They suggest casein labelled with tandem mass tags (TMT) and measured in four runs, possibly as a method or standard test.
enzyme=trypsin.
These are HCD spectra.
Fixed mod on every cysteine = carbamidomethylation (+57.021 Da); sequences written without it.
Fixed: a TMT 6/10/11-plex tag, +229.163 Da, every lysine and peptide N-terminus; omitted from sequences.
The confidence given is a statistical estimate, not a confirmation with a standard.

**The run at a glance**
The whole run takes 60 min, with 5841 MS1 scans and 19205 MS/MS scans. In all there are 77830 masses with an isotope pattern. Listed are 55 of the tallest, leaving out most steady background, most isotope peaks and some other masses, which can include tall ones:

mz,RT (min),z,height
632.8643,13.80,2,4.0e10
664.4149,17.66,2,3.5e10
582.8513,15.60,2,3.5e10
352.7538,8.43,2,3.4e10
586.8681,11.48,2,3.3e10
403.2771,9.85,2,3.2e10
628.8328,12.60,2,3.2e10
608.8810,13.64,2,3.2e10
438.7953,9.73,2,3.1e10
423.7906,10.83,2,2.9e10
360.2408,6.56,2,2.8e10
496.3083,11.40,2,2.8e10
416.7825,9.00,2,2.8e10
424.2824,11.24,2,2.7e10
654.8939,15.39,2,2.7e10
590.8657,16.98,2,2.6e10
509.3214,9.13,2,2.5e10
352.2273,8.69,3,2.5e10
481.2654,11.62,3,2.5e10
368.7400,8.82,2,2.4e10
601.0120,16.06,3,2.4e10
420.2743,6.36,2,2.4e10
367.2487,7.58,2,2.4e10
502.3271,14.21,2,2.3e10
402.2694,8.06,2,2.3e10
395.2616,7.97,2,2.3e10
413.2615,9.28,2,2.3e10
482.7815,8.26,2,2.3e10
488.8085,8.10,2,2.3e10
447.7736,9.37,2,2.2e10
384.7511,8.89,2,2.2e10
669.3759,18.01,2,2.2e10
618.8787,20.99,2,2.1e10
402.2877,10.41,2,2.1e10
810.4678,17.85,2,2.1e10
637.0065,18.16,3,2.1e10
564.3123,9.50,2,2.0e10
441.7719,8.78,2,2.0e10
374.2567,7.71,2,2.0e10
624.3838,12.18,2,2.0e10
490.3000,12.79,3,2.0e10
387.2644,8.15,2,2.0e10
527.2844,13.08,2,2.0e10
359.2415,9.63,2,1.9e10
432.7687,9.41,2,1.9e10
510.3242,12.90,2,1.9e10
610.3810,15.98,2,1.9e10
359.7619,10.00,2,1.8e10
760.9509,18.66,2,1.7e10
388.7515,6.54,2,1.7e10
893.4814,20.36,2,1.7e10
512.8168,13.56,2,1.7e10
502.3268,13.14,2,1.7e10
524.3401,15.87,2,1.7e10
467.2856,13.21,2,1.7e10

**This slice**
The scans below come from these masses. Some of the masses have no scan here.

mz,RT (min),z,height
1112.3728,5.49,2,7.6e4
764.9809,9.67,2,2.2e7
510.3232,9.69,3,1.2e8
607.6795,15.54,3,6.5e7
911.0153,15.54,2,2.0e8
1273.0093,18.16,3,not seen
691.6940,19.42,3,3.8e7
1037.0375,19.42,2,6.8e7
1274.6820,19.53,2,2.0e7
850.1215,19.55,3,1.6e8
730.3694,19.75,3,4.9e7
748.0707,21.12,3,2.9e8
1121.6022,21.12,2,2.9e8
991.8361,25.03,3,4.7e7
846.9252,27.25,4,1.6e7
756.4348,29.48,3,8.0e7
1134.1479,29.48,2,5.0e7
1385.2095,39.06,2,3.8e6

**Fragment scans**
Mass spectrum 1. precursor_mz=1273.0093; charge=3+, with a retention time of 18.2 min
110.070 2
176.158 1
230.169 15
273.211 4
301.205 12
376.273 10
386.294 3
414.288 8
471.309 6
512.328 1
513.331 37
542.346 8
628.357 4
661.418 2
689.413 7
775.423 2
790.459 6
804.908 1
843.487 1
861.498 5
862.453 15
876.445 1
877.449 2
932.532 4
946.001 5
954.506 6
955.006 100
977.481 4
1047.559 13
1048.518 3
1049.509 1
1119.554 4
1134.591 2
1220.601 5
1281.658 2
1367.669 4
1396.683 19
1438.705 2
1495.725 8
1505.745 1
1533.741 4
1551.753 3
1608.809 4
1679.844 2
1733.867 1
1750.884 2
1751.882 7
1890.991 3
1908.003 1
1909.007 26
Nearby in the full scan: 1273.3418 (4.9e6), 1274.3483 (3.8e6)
Top hit: SM(ox)TDLLSAEDIKKAIGAFTAADSFDHK as its M+2 isotope
Match probability: 90%
Identified fragments:
110.070 2 imm. H
176.158 1 none
230.169 15 intact tag
273.211 4 none
301.205 12 none
376.273 10 y1
386.294 3 none
414.288 8 none
471.309 6 none
512.328 1 none
513.331 37 y2
542.346 8 none
628.357 4 y3
661.418 2 none
689.413 7 none
775.423 2 y4
790.459 6 none
804.908 1 y13(2+)
843.487 1 none
861.498 5 none
862.453 15 y5
876.445 1 none
877.449 2 none
932.532 4 none
946.001 5 none
954.506 6 none
955.006 100 none
977.481 4 y6
1047.559 13 none
1048.518 3 y7
1049.509 1 none
1119.554 4 y8
1134.591 2 none
1220.601 5 y9
1281.658 2 none
1367.669 4 y10
1396.683 19 none
1438.705 2 y11
1495.725 8 y12
1505.745 1 none
1533.741 4 none
1551.753 3 none
1608.809 4 y13
1679.844 2 y14
1733.867 1 none
1750.884 2 none
1751.882 7 none
1890.991 3 none
1908.003 1 none
1909.007 26 none

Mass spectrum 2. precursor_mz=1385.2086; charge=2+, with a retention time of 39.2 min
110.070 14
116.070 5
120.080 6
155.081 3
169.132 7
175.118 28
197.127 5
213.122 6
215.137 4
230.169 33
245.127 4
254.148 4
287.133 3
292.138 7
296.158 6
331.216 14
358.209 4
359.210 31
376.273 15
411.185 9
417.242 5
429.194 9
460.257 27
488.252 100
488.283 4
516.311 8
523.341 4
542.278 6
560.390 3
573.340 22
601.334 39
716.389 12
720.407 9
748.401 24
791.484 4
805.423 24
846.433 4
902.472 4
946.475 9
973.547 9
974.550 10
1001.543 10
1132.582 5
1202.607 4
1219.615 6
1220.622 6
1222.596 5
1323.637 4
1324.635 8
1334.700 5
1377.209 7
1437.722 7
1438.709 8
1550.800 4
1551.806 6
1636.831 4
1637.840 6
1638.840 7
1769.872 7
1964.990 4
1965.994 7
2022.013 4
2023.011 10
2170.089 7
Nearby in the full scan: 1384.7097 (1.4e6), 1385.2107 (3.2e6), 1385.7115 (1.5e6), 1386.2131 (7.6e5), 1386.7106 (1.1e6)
Top hit: EEIFGPVMSILTFETEAEVLER as its M+1 isotope
Match probability: 99%
Identified fragments:
110.070 14 none
116.070 5 none
120.080 6 imm. F
155.081 3 internal-GP
169.132 7 internal-PV-CO
175.118 28 y1
197.127 5 internal-PV
213.122 6 none
215.137 4 internal-LT
230.169 33 intact tag
245.127 4 none
254.148 4 internal-GPV
287.133 3 y2-NH3
292.138 7 none
296.158 6 none
331.216 14 a1
358.209 4 none
359.210 31 b1
376.273 15 none
411.185 9 none
417.242 5 y3
429.194 9 internal-EAEV
460.257 27 a2
488.252 100 b2
488.283 4 none
516.311 8 y4
523.341 4 none
542.278 6 none
560.390 3 none
573.340 22 a3
601.334 39 b3
716.389 12 y6
720.407 9 a4
748.401 24 b4
791.484 4 none
805.423 24 b5
846.433 4 none
902.472 4 b6
946.475 9 y8
973.547 9 a7
974.550 10 a7 isotope
1001.543 10 b7
1132.582 5 b8
1202.607 4 none
1219.615 6 b9
1220.622 6 b9 isotope
1222.596 5 y10
1323.637 4 y11
1324.635 8 y11 isotope
1334.700 5 none
1377.209 7 none
1437.722 7 none
1438.709 8 none
1550.800 4 none
1551.806 6 none
1636.831 4 y14
1637.840 6 y14 isotope
1638.840 7 y14 2nd isotope
1769.872 7 none
1964.990 4 none
1965.994 7 none
2022.013 4 none
2023.011 10 none
2170.089 7 none

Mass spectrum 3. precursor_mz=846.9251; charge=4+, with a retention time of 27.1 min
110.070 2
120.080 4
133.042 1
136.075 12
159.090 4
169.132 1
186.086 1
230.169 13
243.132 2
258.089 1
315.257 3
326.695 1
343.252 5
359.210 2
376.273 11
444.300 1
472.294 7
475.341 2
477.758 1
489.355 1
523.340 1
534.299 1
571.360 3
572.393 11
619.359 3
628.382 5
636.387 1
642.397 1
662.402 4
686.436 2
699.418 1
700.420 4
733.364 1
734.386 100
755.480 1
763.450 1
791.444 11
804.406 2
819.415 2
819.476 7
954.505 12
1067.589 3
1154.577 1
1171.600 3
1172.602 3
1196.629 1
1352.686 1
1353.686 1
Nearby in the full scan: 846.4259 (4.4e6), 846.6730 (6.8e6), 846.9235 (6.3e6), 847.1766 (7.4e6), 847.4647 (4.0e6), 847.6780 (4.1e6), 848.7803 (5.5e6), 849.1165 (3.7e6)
Top hit: ELVGYYIESSVVGSGQWEPCNNNPVK as its M+1 isotope
Match probability: 98%
Identified fragments:
110.070 2 none
120.080 4 none
133.042 1 imm. C(cam)
136.075 12 imm. Y
159.090 4 imm. W
169.132 1 none
186.086 1 none
230.169 13 intact tag
243.132 2 none
258.089 1 none
315.257 3 none
326.695 1 none
343.252 5 none
359.210 2 b1
376.273 11 y1
444.300 1 a2
472.294 7 b2
475.341 2 y2
477.758 1 none
489.355 1 none
523.340 1 none
534.299 1 none
571.360 3 b3
572.393 11 y3
619.359 3 none
628.382 5 b4
636.387 1 none
642.397 1 none
662.402 4 none
686.436 2 y4
699.418 1 none
700.420 4 none
733.364 1 none
734.386 100 none
755.480 1 none
763.450 1 a5
791.444 11 b5
804.406 2 none
819.415 2 none
819.476 7 none
954.505 12 b6
1067.589 3 b7
1154.577 1 y8-NH3
1171.600 3 y8
1172.602 3 y8 isotope
1196.629 1 b8
1352.686 1 b10-H2O
1353.686 1 b10-H2O isotope

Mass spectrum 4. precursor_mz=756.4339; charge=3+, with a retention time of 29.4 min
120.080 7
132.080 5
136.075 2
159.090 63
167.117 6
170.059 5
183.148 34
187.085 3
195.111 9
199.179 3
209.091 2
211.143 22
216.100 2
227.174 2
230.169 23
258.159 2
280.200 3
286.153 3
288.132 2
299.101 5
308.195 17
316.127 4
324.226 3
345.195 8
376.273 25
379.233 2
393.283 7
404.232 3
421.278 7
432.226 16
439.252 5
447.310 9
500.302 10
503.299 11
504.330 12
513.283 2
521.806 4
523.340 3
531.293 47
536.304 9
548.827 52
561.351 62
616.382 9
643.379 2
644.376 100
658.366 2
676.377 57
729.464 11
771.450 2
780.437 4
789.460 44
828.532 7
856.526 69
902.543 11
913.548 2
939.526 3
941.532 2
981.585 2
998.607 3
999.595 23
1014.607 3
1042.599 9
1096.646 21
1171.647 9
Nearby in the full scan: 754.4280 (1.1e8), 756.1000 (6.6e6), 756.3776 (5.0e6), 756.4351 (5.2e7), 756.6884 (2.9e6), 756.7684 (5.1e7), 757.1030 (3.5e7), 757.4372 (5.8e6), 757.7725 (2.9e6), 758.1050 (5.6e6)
Top hit: DSVLLVWEPPIIDGGAK
Match probability: 99%
Identified fragments:
120.080 7 none
132.080 5 none
136.075 2 none
159.090 63 imm. W
167.117 6 internal-PP-CO
170.059 5 none
183.148 34 internal-PI-CO
187.085 3 none
195.111 9 internal-PP
199.179 3 internal-LL-CO
209.091 2 none
211.143 22 internal-PI
216.100 2 none
227.174 2 internal-LL
230.169 23 intact tag
258.159 2 internal-VW-CO
280.200 3 none
286.153 3 internal-VW
288.132 2 internal-WE-CO
299.101 5 none
308.195 17 internal-PPI
316.127 4 internal-WE
324.226 3 internal-PII
345.195 8 b1
376.273 25 y1
379.233 2 none
393.283 7 none
404.232 3 a2
421.278 7 internal-PPII
432.226 16 b2
439.252 5 internal-PIID
447.310 9 y2
500.302 10 y8(2+)
503.299 11 a3
504.330 12 y3
513.283 2 b3-H2O
521.806 4 none
523.340 3 none
531.293 47 b3
536.304 9 internal-PPIID
548.827 52 y9(2+)
561.351 62 y4
616.382 9 a4
643.379 2 none
644.376 100 b4
658.366 2 y5-H2O
676.377 57 y5
729.464 11 none
771.450 2 y6-H2O
780.437 4 none
789.460 44 y6
828.532 7 a6
856.526 69 b6
902.543 11 y7
913.548 2 none
939.526 3 none
941.532 2 none
981.585 2 y8-H2O
998.607 3 none
999.595 23 y8
1014.607 3 a7
1042.599 9 b7
1096.646 21 y9
1171.647 9 b8

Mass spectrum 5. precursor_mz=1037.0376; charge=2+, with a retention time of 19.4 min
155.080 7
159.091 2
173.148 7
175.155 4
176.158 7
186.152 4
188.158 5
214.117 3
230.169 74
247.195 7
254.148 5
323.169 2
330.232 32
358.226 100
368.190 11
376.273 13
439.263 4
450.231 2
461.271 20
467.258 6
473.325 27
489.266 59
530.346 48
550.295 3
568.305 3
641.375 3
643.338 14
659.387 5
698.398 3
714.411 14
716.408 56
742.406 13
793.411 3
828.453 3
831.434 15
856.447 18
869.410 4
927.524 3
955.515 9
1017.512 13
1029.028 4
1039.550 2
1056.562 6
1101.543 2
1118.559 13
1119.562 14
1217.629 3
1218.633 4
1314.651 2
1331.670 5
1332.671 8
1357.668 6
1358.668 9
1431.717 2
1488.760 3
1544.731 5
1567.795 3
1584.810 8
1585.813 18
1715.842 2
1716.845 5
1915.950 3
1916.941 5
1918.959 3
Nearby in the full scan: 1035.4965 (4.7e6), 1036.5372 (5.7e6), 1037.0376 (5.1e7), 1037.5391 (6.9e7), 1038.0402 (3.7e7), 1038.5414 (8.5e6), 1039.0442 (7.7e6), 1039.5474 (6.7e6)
Top hit: QMPGVNVTWDGEGPK
Match probability: 99%
Identified fragments:
155.080 7 internal-PG
159.091 2 imm. W
173.148 7 none
175.155 4 none
176.158 7 none
186.152 4 none
188.158 5 none
214.117 3 internal-VN
230.169 74 intact tag
247.195 7 none
254.148 5 internal-PGV
323.169 2 none
330.232 32 a1
358.226 100 b1
368.190 11 internal-PGVN
376.273 13 y1
439.263 4 none
450.231 2 none
461.271 20 a2
467.258 6 internal-PGVNV
473.325 27 y2
489.266 59 b2
530.346 48 y3
550.295 3 none
568.305 3 b3-H2O
641.375 3 y4-H2O
643.338 14 b4
659.387 5 y4
698.398 3 y5-H2O
714.411 14 a5
716.408 56 y5
742.406 13 b5
793.411 3 none
828.453 3 a6
831.434 15 y6
856.447 18 b6
869.410 4 none
927.524 3 a7
955.515 9 b7
1017.512 13 y7
1029.028 4 none
1039.550 2 none
1056.562 6 b8
1101.543 2 y8-NH3
1118.559 13 y8
1119.562 14 y8 isotope
1217.629 3 y9
1218.633 4 y9 isotope
1314.651 2 y10-NH3
1331.670 5 y10
1332.671 8 y10 isotope
1357.668 6 b10
1358.668 9 none
1431.717 2 none
1488.760 3 none
1544.731 5 none
1567.795 3 y13-NH3
1584.810 8 y13
1585.813 18 none
1715.842 2 y14
1716.845 5 y14 isotope
1915.950 3 none
1916.941 5 none
1918.959 3 none

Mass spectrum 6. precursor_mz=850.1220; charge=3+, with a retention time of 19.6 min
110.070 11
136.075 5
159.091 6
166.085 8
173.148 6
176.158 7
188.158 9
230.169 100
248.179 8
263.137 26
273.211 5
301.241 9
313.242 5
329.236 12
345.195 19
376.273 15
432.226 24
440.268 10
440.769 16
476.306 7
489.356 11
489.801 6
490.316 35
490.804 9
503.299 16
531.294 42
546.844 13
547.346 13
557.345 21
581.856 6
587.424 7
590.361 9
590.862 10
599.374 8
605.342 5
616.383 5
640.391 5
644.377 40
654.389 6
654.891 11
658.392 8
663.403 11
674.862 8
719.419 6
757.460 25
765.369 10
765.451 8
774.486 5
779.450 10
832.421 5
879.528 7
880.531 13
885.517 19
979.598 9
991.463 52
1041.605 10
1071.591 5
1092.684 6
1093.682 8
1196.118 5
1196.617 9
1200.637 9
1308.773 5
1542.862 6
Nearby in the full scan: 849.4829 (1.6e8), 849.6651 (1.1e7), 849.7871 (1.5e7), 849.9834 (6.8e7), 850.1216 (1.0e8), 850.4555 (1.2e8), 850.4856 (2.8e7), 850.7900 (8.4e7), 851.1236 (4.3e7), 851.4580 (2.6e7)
Top hit: DSVILQWEKPECDGGK
Match probability: 99%
Identified fragments:
110.070 11 none
136.075 5 none
159.091 6 imm. W
166.085 8 none
173.148 6 none
176.158 7 none
188.158 9 none
230.169 100 intact tag
248.179 8 none
263.137 26 none
273.211 5 none
301.241 9 none
313.242 5 none
329.236 12 none
345.195 19 b1
376.273 15 y1
432.226 24 b2
440.268 10 none
440.769 16 none
476.306 7 none
489.356 11 none
489.801 6 none
490.316 35 y3
490.804 9 none
503.299 16 a3
531.294 42 b3
546.844 13 none
547.346 13 none
557.345 21 none
581.856 6 none
587.424 7 none
590.361 9 none
590.862 10 none
599.374 8 none
605.342 5 y4
616.383 5 a4
640.391 5 none
644.377 40 b4
654.389 6 none
654.891 11 none
658.392 8 none
663.403 11 none
674.862 8 y8(2+)
719.419 6 none
757.460 25 b5
765.369 10 y5
765.451 8 none
774.486 5 none
779.450 10 b9(2+)
832.421 5 y10(2+)
879.528 7 none
880.531 13 none
885.517 19 b6
979.598 9 none
991.463 52 y7
1041.605 10 none
1071.591 5 b7
1092.684 6 none
1093.682 8 none
1196.118 5 none
1196.617 9 none
1200.637 9 b8
1308.773 5 none
1542.862 6 none

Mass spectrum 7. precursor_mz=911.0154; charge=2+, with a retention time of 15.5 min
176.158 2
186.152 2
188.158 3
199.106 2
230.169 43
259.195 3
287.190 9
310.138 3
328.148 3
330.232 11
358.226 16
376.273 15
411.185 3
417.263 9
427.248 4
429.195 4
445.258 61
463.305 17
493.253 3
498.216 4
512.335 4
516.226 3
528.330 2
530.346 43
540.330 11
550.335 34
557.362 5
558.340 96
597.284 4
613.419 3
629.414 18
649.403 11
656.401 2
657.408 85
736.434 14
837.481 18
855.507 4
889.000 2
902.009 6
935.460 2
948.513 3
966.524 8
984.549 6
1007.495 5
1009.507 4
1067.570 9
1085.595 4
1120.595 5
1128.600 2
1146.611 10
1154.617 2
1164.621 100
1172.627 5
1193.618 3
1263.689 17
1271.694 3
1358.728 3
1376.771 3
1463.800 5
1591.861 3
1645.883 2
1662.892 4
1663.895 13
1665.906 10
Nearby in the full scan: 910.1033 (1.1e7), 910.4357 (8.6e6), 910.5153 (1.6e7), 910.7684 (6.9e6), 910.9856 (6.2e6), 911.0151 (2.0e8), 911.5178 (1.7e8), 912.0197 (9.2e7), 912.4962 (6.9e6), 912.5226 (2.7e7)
Top hit: GASIVPTETSVSSK
Match probability: 99%
Identified fragments:
176.158 2 none
186.152 2 none
188.158 3 none
199.106 2 internal-PT
230.169 43 intact tag
259.195 3 a1
287.190 9 b1
310.138 3 internal-PTE-H2O
328.148 3 internal-PTE
330.232 11 a2
358.226 16 b2
376.273 15 y1
411.185 3 none
417.263 9 a3
427.248 4 b3-H2O
429.195 4 internal-PTET
445.258 61 b3
463.305 17 y2
493.253 3 none
498.216 4 none
512.335 4 none
516.226 3 internal-PTETS
528.330 2 none
530.346 43 a4
540.330 11 b4-H2O
550.335 34 y3
557.362 5 none
558.340 96 b4
597.284 4 none
613.419 3 none
629.414 18 a5
649.403 11 y4
656.401 2 none
657.408 85 b5
736.434 14 y5
837.481 18 y6
855.507 4 b7
889.000 2 none
902.009 6 parent-H2O(2+)
935.460 2 none
948.513 3 y7-H2O
966.524 8 y7
984.549 6 b8
1007.495 5 none
1009.507 4 none
1067.570 9 y8
1085.595 4 b9
1120.595 5 none
1128.600 2 none
1146.611 10 y9-H2O
1154.617 2 b10-H2O
1164.621 100 y9
1172.627 5 b10
1193.618 3 none
1263.689 17 y10
1271.694 3 b11
1358.728 3 b12
1376.771 3 y11
1463.800 5 y12
1591.861 3 none
1645.883 2 none
1662.892 4 none
1663.895 13 none
1665.906 10 none

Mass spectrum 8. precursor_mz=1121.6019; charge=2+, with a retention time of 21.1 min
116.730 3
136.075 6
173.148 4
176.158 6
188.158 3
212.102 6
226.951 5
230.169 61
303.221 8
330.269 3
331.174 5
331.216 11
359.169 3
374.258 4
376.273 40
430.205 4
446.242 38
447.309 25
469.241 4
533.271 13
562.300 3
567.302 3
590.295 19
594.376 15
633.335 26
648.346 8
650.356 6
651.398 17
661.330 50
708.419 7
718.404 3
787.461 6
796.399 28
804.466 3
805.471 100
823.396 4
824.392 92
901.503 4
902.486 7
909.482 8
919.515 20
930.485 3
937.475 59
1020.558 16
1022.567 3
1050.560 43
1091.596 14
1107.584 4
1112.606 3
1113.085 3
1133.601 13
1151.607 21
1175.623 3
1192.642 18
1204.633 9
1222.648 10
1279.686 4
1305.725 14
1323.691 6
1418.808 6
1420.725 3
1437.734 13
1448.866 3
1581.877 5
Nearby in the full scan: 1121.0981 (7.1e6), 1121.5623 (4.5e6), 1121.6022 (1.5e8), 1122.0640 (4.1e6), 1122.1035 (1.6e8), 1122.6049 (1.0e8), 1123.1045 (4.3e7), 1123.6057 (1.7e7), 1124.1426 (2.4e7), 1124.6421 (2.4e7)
Top hit: TDSGAYILTATNPGGFAK
Match probability: 99%
Identified fragments:
116.730 3 none
136.075 6 imm. Y
173.148 4 none
176.158 6 none
188.158 3 none
212.102 6 internal-NP
226.951 5 none
230.169 61 intact tag
303.221 8 a1
330.269 3 none
331.174 5 none
331.216 11 b1
359.169 3 internal-PGGF
374.258 4 none
376.273 40 y1
430.205 4 internal-PGGFA
446.242 38 b2
447.309 25 y2
469.241 4 none
533.271 13 b3
562.300 3 a4
567.302 3 none
590.295 19 b4
594.376 15 y3
633.335 26 a5
648.346 8 none
650.356 6 none
651.398 17 y4
661.330 50 b5
708.419 7 y5
718.404 3 none
787.461 6 none
796.399 28 a6
804.466 3 none
805.471 100 y6
823.396 4 none
824.392 92 b6
901.503 4 none
902.486 7 y7-NH3
909.482 8 a7
919.515 20 y7
930.485 3 none
937.475 59 b7
1020.558 16 y8
1022.567 3 a8
1050.560 43 b8
1091.596 14 y9
1107.584 4 none
1112.606 3 parent-H2O(2+)
1113.085 3 parent-NH3(2+)
1133.601 13 b9-H2O
1151.607 21 b9
1175.623 3 y10-NH3
1192.642 18 y10
1204.633 9 b10-H2O
1222.648 10 b10
1279.686 4 none
1305.725 14 y11
1323.691 6 b11
1418.808 6 y12
1420.725 3 none
1437.734 13 b12
1448.866 3 none
1581.877 5 y13

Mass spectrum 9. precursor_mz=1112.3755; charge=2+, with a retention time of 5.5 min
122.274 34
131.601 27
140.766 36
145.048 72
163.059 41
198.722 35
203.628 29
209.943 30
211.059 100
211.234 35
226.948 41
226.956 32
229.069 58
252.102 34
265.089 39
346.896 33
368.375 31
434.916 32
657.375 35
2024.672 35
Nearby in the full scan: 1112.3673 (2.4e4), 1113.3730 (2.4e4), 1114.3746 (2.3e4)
Top hit: unknown

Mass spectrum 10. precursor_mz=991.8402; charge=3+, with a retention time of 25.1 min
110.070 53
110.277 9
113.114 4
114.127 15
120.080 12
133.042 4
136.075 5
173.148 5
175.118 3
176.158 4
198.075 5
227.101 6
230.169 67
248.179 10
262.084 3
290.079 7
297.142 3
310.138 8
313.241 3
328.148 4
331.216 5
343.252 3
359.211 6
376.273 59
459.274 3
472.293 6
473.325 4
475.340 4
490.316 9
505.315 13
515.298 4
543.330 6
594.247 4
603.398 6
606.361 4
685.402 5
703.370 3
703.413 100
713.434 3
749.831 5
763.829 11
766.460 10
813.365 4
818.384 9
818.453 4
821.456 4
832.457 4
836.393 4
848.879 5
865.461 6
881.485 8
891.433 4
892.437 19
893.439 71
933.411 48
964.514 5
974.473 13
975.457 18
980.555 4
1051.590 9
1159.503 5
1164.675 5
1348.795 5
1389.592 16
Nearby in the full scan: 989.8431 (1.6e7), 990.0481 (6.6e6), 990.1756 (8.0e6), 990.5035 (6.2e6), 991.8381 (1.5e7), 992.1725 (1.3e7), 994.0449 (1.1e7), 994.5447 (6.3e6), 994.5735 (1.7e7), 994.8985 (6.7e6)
Top hit: ELACDDPETEHVALIAVDYLNK
Match probability: 99%
Identified fragments:
110.070 53 imm. H
110.277 9 none
113.114 4 none
114.127 15 none
120.080 12 none
133.042 4 imm. C(cam)
136.075 5 imm. Y
173.148 5 none
175.118 3 none
176.158 4 none
198.075 5 none
227.101 6 none
230.169 67 intact tag
248.179 10 none
262.084 3 none
290.079 7 none
297.142 3 none
310.138 8 internal-PET-H2O
313.241 3 none
328.148 4 internal-PET
331.216 5 a1
343.252 3 none
359.211 6 b1
376.273 59 y1
459.274 3 none
472.293 6 b2
473.325 4 none
475.340 4 none
490.316 9 y2
505.315 13 none
515.298 4 none
543.330 6 b3
594.247 4 internal-PETEH
603.398 6 y3
606.361 4 none
685.402 5 none
703.370 3 none
703.413 100 none
713.434 3 none
749.831 5 none
763.829 11 b11(2+)
766.460 10 y4
813.365 4 b12(2+)
818.384 9 b5
818.453 4 none
821.456 4 none
832.457 4 none
836.393 4 none
848.879 5 b13(2+)
865.461 6 none
881.485 8 y5
891.433 4 none
892.437 19 none
893.439 71 none
933.411 48 b6
964.514 5 none
974.473 13 none
975.457 18 none
980.555 4 y6
1051.590 9 y7
1159.503 5 b8
1164.675 5 y8
1348.795 5 y10
1389.592 16 b10

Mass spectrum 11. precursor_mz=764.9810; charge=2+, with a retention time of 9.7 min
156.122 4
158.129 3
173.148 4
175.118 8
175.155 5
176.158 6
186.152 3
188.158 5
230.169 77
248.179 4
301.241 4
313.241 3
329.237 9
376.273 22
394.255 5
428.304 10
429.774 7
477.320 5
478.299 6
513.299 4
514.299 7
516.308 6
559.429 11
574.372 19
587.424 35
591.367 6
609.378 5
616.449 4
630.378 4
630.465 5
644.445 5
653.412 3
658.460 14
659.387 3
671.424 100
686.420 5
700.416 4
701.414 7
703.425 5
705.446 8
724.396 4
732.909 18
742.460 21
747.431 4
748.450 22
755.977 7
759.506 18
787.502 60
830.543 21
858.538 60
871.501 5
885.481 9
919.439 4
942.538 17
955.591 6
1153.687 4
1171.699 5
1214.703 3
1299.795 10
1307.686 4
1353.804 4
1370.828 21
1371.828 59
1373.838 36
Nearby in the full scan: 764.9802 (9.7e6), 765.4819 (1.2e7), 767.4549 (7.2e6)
Top hit: KAEAPPTK
Match probability: 99%
Identified fragments:
156.122 4 none
158.129 3 none
173.148 4 none
175.118 8 none
175.155 5 none
176.158 6 none
186.152 3 none
188.158 5 none
230.169 77 intact tag
248.179 4 none
301.241 4 none
313.241 3 none
329.237 9 none
376.273 22 y1
394.255 5 none
428.304 10 none
429.774 7 b4(2+)
477.320 5 y2
478.299 6 b5(2+)
513.299 4 none
514.299 7 none
516.308 6 none
559.429 11 a1
574.372 19 y3
587.424 35 b1
591.367 6 none
609.378 5 none
616.449 4 none
630.378 4 none
630.465 5 a2
644.445 5 none
653.412 3 y4-H2O
658.460 14 b2
659.387 3 none
671.424 100 y4
686.420 5 none
700.416 4 none
701.414 7 none
703.425 5 none
705.446 8 none
724.396 4 none
732.909 18 none
742.460 21 y5
747.431 4 none
748.450 22 none
755.977 7 parent-H2O(2+)
759.506 18 a3
787.502 60 b3
830.543 21 a4
858.538 60 b4
871.501 5 y6
885.481 9 none
919.439 4 none
942.538 17 y7
955.591 6 b5
1153.687 4 b7
1171.699 5 none
1214.703 3 none
1299.795 10 none
1307.686 4 none
1353.804 4 none
1370.828 21 none
1371.828 59 none
1373.838 36 none

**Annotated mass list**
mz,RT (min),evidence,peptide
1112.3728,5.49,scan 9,unlabelled
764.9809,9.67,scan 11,KAEAPPTK
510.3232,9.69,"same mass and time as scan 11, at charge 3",KAEAPPTK
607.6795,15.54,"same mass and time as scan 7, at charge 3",GASIVPTETSVSSK
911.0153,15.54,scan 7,GASIVPTETSVSSK
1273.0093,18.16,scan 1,SM(ox)TDLLSAEDIKKAIGAFTAADSFDHK as its M+2 isotope
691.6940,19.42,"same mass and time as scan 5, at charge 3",QMPGVNVTWDGEGPK
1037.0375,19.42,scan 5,QMPGVNVTWDGEGPK
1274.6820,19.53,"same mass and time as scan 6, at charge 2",DSVILQWEKPECDGGK
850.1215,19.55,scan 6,DSVILQWEKPECDGGK
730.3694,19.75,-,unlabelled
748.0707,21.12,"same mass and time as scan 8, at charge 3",TDSGAYILTATNPGGFAK
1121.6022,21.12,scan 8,TDSGAYILTATNPGGFAK
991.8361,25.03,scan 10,ELACDDPETEHVALIAVDYLNK
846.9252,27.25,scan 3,ELVGYYIESSVVGSGQWEPCNNNPVK as its M+1 isotope
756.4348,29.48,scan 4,DSVLLVWEPPIIDGGAK
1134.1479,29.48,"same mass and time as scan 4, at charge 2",DSVLLVWEPPIIDGGAK
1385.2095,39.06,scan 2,EEIFGPVMSILTFETEAEVLER as its M+1 isotope